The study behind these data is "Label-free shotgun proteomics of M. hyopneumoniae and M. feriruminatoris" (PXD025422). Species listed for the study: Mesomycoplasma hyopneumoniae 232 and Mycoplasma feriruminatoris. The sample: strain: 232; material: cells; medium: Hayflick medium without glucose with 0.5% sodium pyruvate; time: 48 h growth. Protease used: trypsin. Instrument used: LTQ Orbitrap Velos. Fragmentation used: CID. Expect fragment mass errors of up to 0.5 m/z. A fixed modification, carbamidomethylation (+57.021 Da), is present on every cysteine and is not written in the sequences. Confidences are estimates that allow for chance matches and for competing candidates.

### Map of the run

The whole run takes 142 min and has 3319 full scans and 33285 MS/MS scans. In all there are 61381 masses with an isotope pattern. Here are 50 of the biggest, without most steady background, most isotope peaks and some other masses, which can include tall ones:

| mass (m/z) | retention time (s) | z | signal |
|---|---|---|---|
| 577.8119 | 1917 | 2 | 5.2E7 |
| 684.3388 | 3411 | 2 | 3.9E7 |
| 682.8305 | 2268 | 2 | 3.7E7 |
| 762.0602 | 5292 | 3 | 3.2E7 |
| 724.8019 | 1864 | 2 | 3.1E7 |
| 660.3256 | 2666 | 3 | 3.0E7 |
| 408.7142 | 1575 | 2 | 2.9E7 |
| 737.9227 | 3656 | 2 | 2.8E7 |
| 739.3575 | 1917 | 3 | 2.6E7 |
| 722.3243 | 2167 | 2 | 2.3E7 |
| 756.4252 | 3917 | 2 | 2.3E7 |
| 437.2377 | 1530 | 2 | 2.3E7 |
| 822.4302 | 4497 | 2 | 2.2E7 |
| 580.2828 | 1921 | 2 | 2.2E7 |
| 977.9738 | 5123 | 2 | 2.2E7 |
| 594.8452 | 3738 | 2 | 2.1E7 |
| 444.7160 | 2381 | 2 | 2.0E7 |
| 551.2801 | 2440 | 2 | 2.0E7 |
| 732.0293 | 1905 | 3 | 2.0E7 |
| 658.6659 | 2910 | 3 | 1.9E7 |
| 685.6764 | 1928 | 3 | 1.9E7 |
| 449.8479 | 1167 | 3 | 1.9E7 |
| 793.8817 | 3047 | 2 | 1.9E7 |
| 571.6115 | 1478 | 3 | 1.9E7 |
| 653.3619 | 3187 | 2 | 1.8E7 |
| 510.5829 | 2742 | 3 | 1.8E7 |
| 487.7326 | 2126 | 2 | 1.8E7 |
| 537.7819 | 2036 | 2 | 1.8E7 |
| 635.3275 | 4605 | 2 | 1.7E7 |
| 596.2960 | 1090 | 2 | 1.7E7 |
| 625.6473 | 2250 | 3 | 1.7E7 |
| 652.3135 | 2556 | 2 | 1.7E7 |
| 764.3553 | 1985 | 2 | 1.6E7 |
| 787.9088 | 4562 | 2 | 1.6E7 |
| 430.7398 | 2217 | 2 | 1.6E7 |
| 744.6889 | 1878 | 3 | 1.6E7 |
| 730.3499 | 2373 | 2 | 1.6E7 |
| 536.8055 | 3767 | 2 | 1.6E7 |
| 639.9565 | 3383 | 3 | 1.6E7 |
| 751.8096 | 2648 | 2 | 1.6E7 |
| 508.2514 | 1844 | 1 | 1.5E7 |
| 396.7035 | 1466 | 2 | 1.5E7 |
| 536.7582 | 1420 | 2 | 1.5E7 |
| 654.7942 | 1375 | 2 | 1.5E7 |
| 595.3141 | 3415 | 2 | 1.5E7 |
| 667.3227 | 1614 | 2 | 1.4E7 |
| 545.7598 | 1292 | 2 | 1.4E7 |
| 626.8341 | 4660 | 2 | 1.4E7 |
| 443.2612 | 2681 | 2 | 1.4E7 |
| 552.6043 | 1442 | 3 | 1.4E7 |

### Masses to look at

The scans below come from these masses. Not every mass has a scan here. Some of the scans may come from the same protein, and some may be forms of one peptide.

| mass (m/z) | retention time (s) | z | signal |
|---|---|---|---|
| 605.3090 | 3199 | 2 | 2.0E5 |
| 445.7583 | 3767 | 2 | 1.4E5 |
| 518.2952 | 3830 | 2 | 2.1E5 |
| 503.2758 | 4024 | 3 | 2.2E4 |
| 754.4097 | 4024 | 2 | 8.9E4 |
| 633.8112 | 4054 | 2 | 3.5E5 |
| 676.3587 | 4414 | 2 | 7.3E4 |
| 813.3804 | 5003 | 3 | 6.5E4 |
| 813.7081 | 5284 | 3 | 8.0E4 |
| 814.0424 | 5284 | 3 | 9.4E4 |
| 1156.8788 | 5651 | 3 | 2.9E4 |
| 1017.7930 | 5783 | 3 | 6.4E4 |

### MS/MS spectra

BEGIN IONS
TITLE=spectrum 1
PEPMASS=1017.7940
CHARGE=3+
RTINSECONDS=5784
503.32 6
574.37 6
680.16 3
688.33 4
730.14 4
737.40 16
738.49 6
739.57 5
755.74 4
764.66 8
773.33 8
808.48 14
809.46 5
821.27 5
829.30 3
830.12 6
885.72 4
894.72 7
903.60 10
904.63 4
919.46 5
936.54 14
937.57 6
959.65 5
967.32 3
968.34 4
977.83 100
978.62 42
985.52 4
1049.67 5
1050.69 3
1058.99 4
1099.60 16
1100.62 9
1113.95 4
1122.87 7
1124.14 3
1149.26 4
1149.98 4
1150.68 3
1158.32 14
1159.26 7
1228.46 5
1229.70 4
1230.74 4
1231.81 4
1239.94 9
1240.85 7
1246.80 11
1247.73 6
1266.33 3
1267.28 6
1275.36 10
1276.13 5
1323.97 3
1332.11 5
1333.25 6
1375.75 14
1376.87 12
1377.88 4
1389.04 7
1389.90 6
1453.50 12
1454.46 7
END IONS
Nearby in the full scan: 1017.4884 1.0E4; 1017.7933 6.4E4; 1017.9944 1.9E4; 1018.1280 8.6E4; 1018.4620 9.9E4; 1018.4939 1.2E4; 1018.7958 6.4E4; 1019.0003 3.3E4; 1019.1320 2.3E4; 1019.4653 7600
Interpretation: NEGFDSTHNPEFTSIEFYQAYANLEK 99%
Source protein: Lysine--tRNA ligase (lysS, Q4A8F8, Mesomycoplasma hyopneumoniae)
Matched peaks: 1099.60 [y9] | 737.40 [y6] | 936.54 [y8] | 1375.75 [y11] | 808.48 [y7] | 1158.32 [b20++] | 1453.50 [b25++] | 1376.87 [y11 M+1] | 1246.80 [y10] | 903.60 [b16++ or y15-H2O++] | 1275.36 [b22++] | 1100.62 [y9 M+1] | 1239.94 [b21++] | 773.33 [b14-H2O++] | 503.32 [y4] | 738.49 [y6 M+1] | 574.37 [y5] | 937.57 [y8 M+1] | 1247.73 [y10 M+1] | 809.46 [y7 M+1] | 1228.46 [b11] | 1332.11 [b23++]

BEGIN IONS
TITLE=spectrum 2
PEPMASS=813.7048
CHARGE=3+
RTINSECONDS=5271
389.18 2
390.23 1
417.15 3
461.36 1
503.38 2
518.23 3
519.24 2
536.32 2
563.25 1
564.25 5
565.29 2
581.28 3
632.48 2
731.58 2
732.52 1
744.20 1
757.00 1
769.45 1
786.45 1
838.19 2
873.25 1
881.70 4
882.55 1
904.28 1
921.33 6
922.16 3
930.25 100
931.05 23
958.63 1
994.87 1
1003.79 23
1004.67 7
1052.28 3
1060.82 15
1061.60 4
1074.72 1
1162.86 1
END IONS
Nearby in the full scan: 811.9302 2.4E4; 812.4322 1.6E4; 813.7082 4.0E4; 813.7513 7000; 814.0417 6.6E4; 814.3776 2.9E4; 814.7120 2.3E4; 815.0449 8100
Interpretation: N[Deamidated]GFNFPSSTFEHDNLVEINEK 70%; or NGFN[Deamidated]FPSSTFEHDNLVEINEK 25%
Positional isomers that this scan does not fully resolve.
Source protein: Lysine--tRNA ligase (lysS, Q4A8F8, Mesomycoplasma hyopneumoniae)
Matched peaks, taking the likeliest candidate: 930.25 [y16++] | 1003.79 [y17++] | 1060.82 [y18++] | 564.25 [b5-NH3] | 881.70 [y15++] | 581.28 [b5] | 417.15 [b4-NH3] | 731.58 [y6] | 565.29 [b5-NH3 M+1] | 732.52 [y6 M+1]

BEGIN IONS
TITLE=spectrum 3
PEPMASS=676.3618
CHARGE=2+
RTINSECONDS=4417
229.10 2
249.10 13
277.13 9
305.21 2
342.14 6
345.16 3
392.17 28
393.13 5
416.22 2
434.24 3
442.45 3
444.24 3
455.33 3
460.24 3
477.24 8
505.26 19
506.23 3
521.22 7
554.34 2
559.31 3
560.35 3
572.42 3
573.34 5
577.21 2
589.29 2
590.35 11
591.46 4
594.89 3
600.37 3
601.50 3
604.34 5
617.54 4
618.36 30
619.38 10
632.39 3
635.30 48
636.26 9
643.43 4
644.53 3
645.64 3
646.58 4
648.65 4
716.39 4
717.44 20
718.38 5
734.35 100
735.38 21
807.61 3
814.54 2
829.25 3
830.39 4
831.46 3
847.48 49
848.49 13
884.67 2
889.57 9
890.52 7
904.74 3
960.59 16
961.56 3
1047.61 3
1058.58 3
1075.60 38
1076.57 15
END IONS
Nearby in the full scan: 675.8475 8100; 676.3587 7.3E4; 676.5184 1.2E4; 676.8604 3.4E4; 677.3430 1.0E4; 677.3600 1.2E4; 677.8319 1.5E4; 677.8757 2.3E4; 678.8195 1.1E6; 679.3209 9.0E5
Interpretation: YLDLLVNSESAK 99%
Source protein: Lysine--tRNA ligase (lysS, Q4A8F8, Mesomycoplasma hyopneumoniae)
Matched peaks: 734.35 [y7] | 847.48 [y8] | 635.30 [y6] | 1075.60 [y10] | 618.36 [b5] | 392.17 [b3] | 735.38 [y7 M+1] | 717.44 [b6] | 505.26 [b4] | 960.59 [y9] | 1076.57 [y10 M+1] | 848.49 [y8 M+1] | 249.10 [a2] | 590.35 [a5] | 619.38 [b5 M+1] | 277.13 [b2] | 636.26 [y6 M+1] | 477.24 [a4] | 521.22 [y5] | 393.13 [b3 M+1] | 718.38 [b6 M+1] | 716.39 [y7-H2O] | 830.39 [y8-NH3] | 961.56 [y9 M+1] | 434.24 [y4] | 831.46 [b7] | 600.37 [b5-H2O] | 1058.58 [y10-NH3] | 1047.61 [b9] | 506.23 [b4 M+1] | 416.22 [y4-H2O] | 305.21 [y3]

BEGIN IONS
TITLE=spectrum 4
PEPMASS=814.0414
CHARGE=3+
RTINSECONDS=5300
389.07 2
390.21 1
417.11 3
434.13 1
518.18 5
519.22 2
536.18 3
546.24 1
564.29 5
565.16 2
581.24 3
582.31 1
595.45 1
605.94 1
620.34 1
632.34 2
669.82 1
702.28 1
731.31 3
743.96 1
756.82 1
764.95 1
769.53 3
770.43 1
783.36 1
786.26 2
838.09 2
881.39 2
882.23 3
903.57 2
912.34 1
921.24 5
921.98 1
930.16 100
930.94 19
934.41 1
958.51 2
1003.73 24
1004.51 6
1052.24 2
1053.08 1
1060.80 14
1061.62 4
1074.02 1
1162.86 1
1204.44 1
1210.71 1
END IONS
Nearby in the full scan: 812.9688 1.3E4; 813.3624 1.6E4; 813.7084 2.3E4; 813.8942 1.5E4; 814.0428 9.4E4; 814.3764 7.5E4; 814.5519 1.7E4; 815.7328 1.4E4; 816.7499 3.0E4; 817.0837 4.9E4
Interpretation: N[Deamidated]GFNFPSSTFEHDNLVEINEK as its M+1 isotope 65%; or NGFN[Deamidated]FPSSTFEHDNLVEINEK as its M+1 isotope 20%; or other 15%
Source protein: Lysine--tRNA ligase (lysS, Q4A8F8, Mesomycoplasma hyopneumoniae)
Matched peaks, taking the likeliest candidate: 930.16 [y16++] | 1003.73 [y17++] | 1060.80 [y18++] | 564.29 [b5-NH3] | 581.24 [b5] | 417.11 [b4-NH3] | 731.31 [y6] | 881.39 [y15++] | 565.16 [b5-NH3 M+1] | 582.31 [b5 M+1]

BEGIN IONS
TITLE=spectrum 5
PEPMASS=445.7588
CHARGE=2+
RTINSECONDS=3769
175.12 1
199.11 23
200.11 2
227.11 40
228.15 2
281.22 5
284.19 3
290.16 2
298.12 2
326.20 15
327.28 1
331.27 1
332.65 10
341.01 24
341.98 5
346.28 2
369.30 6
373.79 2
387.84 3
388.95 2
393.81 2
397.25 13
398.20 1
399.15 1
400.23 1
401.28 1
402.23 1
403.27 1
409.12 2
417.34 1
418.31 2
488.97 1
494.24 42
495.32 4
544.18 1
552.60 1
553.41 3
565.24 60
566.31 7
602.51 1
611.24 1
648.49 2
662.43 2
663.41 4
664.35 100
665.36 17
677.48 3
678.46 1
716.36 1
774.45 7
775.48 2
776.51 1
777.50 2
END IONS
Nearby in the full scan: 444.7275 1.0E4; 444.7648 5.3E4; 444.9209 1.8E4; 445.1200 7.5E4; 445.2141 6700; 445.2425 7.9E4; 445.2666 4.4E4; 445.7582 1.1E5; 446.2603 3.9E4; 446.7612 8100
Interpretation: LLVAGFDR 99%
Source protein: Lysine--tRNA ligase (lysS, Q4A8F8, Mesomycoplasma hyopneumoniae)
Matched peaks: 664.35 [y6] | 565.24 [y5] | 494.24 [y4] | 227.11 [b2] | 199.11 [a2] | 665.36 [y6 M+1] | 326.20 [b3] | 397.25 [b4] | 332.65 [y6++] | 566.31 [y5 M+1] | 369.30 [a4] | 495.32 [y4 M+1] | 777.50 [y7] | 398.20 [b4 M+1]

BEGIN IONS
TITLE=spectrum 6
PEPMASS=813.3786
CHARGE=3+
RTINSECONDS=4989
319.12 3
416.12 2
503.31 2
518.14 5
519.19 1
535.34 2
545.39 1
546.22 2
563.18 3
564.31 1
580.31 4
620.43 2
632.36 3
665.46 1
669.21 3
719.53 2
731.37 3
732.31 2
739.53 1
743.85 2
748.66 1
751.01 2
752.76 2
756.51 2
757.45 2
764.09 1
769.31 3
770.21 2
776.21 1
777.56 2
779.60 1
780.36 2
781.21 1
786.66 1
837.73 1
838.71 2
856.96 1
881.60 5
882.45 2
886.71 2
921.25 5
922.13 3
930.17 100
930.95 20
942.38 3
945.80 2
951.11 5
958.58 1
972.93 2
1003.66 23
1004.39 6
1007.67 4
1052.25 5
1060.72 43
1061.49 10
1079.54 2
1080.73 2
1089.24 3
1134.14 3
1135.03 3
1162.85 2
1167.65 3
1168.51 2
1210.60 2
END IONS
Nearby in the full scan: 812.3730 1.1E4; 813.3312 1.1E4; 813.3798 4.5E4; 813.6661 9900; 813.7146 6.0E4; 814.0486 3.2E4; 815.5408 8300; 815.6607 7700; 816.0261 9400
Interpretation: NGFNFPSSTFEHDNLVEINEK 99%
Source protein: Lysine--tRNA ligase (lysS, Q4A8F8, Mesomycoplasma hyopneumoniae)
Matched peaks: 930.17 [y16++] | 1060.72 [y18++] | 1003.66 [y17++] | 881.60 [y15++] | 580.31 [b5] | 1134.14 [y19++] | 563.18 [b5-NH3] | 319.12 [b3] | 731.37 [y6] | 632.36 [y5] | 1162.85 [y20++] | 564.31 [b5-NH3 M+1]

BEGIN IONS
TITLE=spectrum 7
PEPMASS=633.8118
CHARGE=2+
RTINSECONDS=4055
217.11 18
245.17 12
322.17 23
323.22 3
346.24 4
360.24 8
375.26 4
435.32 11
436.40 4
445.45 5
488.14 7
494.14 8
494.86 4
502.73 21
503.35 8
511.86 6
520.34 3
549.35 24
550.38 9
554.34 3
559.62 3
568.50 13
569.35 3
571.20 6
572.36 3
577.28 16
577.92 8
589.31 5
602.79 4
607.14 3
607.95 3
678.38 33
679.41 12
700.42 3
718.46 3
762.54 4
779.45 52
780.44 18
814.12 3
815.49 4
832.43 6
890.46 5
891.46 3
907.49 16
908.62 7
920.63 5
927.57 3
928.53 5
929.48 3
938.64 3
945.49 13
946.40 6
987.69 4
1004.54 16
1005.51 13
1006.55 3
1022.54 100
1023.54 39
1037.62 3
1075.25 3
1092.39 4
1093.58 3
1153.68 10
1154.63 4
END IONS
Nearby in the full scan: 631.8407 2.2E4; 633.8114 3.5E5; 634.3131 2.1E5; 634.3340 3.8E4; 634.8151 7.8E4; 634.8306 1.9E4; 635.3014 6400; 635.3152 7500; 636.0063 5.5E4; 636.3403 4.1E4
Interpretation: IMDQTENLFR 99%
Source protein: Lysine--tRNA ligase (lysS, Q4A8F8, Mesomycoplasma hyopneumoniae)
Matched peaks: 1022.54 [y8] | 779.45 [y6] | 1023.54 [y8 M+1] | 678.38 [y5] | 549.35 [y4] | 322.17 [y2] | 502.73 [y8-H2O++] | 217.11 [a2] | 780.44 [y6 M+1] | 1004.54 [y8-H2O] | 907.49 [y7] | 577.28 [y9++] | 568.50 [y9-H2O++] | 945.49 [b8] | 679.41 [y5 M+1] | 245.17 [b2] | 435.32 [y3] | 1153.68 [y9] | 550.38 [y4 M+1] | 360.24 [b3] | 488.14 [b4] | 908.62 [y7 M+1] | 832.43 [b7] | 946.40 [b8 M+1] | 571.20 [b5-H2O] | 511.86 [y8++] | 589.31 [b5] | 928.53 [b8-NH3] | 890.46 [y7-NH3] | 1154.63 [y9 M+1] | 1092.39 [b9] | 436.40 [y3 M+1] | 1093.58 [b9 M+1] | 718.46 [b6] | 929.48 [b8-NH3 M+1] | 700.42 [b6-H2O] | 891.46 [y7-NH3 M+1]

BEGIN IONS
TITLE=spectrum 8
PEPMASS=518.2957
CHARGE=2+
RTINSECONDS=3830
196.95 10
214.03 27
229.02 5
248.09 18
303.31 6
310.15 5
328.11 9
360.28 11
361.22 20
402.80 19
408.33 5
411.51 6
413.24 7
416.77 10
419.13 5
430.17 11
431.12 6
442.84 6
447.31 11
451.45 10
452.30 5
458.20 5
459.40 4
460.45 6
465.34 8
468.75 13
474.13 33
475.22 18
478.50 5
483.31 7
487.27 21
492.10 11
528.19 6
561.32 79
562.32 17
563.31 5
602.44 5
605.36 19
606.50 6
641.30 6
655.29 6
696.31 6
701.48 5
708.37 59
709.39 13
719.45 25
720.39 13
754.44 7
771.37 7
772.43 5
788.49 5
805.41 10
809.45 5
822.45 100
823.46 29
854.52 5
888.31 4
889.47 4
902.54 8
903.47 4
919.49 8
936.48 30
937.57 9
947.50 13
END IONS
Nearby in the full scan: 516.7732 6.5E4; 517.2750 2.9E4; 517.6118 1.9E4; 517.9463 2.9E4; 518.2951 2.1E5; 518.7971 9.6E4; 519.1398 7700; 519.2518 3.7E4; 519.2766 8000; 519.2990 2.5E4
Interpretation: VNNFSLLTK 99%
Source protein: Lysine--tRNA ligase (lysS, Q4A8F8, Mesomycoplasma hyopneumoniae)
Matched peaks: 822.45 [y7] | 561.32 [y5] | 708.37 [y6] | 474.13 [y4] | 936.48 [y8] | 823.46 [y7 M+1] | 214.03 [b2] | 361.22 [y3] | 475.22 [b4] | 248.09 [y2] | 709.39 [y6 M+1] | 468.75 [y8++] | 196.95 [b2-NH3] | 805.41 [y7-NH3] | 937.57 [y8 M+1] | 328.11 [b3] | 919.49 [y8-NH3] | 771.37 [b7-NH3] | 310.15 [b3-H2O] | 788.49 [b7] | 458.20 [b4-NH3] | 889.47 [b8]

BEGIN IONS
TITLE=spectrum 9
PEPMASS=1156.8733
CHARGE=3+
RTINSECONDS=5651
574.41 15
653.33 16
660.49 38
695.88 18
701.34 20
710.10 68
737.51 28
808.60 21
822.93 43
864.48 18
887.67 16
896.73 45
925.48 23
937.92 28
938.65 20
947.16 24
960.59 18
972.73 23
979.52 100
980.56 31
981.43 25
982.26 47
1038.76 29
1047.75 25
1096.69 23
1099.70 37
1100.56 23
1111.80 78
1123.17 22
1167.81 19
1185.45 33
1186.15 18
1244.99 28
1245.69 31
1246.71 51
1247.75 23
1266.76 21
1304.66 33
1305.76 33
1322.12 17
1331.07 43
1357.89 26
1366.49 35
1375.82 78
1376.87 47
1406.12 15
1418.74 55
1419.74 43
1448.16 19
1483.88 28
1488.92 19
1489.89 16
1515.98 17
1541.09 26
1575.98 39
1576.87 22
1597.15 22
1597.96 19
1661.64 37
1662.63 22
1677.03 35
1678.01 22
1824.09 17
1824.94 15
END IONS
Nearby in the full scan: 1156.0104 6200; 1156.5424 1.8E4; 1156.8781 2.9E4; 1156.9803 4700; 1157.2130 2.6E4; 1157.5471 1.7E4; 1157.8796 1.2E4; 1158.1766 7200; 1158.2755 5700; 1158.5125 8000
Relative to scan 1, the neutral mass is about 417.24 Da heavier. Recurring here: scan 1's y5, y6, y7, y9, y10 and y11. Shifted by that mass, divided by the ion's charge: that scan's b20++ to 1366.49 (b23++ here), b21++ to 1448.16 (b24++ here), b22++ to 1483.88 (b25++ here), b23++ to 1541.09 (b26++ here), b25++ to 1661.64 (b28++ here).
Interpretation: IFRNEGFDSTHN[Deamidated]PEFTSIEFYQAYANLEK 65%; or IFRN[Deamidated]EGFDSTHNPEFTSIEFYQAYANLEK 15%; or other 20%
Positional isomers that this scan does not fully resolve.
Source protein: Lysine--tRNA ligase (lysS, Q4A8F8, Mesomycoplasma hyopneumoniae)
Matched peaks, taking the likeliest candidate: 979.52 [b8] | 1375.82 [y11] | 1246.71 [y10] | 982.26 [b17-H2O++] | 1331.07 [b22++] | 1575.98 [y13] | 660.49 [b5] | 1661.64 [b28++] | 1099.70 [y9] | 1677.03 [y14] | 1366.49 [b23++] | 1305.76 [b11 M+1] | 1304.66 [b11] | 1185.45 [b20++] | 980.56 [b8 M+1] | 1245.69 [y21++] | 1038.76 [b18-H2O++] | 737.51 [y6] | 1483.88 [b25++] | 1541.09 [b26++] | 1047.75 [b18++] | 1100.56 [y9 M+1] | 1247.75 [y10 M+1] | 1678.01 [y14 M+1] | 1576.87 [y13 M+1] | 808.60 [y7] | 938.65 [b16-H2O++] | 1167.81 [b10] | 1448.16 [b24++] | 1488.92 [y12] | 864.48 [b7] | 1824.09 [y15] | 1489.89 [y12 M+1] | 1824.94 [y15 M+1] | 574.41 [y5]

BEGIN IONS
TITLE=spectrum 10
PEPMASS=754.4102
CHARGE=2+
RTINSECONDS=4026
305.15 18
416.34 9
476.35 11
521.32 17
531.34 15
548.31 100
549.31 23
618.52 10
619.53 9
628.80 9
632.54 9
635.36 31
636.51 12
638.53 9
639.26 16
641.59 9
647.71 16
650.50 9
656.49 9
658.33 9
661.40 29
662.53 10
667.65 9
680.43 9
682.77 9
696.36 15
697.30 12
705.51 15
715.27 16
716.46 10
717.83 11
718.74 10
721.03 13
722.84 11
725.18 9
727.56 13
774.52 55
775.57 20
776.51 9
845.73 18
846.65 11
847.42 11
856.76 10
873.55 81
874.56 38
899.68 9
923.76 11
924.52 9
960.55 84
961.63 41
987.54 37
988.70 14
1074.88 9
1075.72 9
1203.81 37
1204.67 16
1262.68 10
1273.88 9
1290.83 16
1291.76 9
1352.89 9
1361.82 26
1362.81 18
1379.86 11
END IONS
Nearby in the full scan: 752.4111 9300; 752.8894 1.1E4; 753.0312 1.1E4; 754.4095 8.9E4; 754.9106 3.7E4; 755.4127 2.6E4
Relative to scan 3, the neutral mass is about 156.10 Da heavier. The peaks in common include that scan's y3, y5, y6, y9 and y10. Moved by the same mass: scan 3's b3 to 548.31 (b4 here), b4 to 661.40 (b5 here), b5 to 774.52 (b6 here), b6 to 873.55 (b7 here), b7 to 987.54 (b8 here).
Interpretation: RYLDLLVNSESAK 99%
Source protein: Lysine--tRNA ligase (lysS, Q4A8F8, Mesomycoplasma hyopneumoniae)
Matched peaks: 548.31 [b4] | 960.55 [y9] | 873.55 [b7] | 774.52 [b6] | 961.63 [y9 M+1] | 874.56 [b7 M+1] | 1203.81 [b10] | 987.54 [b8] | 635.36 [y6] | 661.40 [b5] | 1361.82 [b12] | 549.31 [b4 M+1] | 775.57 [b6 M+1] | 1362.81 [b12 M+1] | 305.15 [y3] | 521.32 [y5] | 1290.83 [b11] | 1204.67 [b10 M+1] | 531.34 [b4-NH3] | 988.70 [b8 M+1] | 636.51 [y6 M+1] | 662.53 [b5 M+1] | 1262.68 [a11] | 416.34 [b3-NH3 or y4-H2O] | 1075.72 [y10] | 1291.76 [b11 M+1]

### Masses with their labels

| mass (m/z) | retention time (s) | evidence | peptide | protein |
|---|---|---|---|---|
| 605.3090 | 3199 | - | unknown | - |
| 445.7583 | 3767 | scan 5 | LLVAGFDR | lysS |
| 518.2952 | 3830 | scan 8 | VNNFSLLTK | lysS |
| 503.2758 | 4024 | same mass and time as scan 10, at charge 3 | RYLDLLVNSESAK | lysS |
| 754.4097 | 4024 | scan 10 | RYLDLLVNSESAK | lysS |
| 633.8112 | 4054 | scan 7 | IMDQTENLFR | lysS |
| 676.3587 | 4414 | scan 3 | YLDLLVNSESAK | lysS |
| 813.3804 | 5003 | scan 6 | NGFNFPSSTFEHDNLVEINEK | lysS |
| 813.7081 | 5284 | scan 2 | N[Deamidated]GFNFPSSTFEHDNLVEINEK (site uncertain) | lysS |
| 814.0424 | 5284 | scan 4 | N[Deamidated]GFNFPSSTFEHDNLVEINEK as its M+1 isotope (uncertain) | lysS |
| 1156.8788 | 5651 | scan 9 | IFRNEGFDSTHN[Deamidated]PEFTSIEFYQAYANLEK (site uncertain) | lysS |
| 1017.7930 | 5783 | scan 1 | NEGFDSTHNPEFTSIEFYQAYANLEK | lysS |

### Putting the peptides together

- Scans 1, 2, 3, 4, 5, 6, 7, 8, 9 and 10: 8 peptides of Lysine--tRNA ligase (lysS, Q4A8F8, Mesomycoplasma hyopneumoniae). These scans cover residues 24-44, 126-134, 156-168, 233-240 and 247-285 of its 491 residues.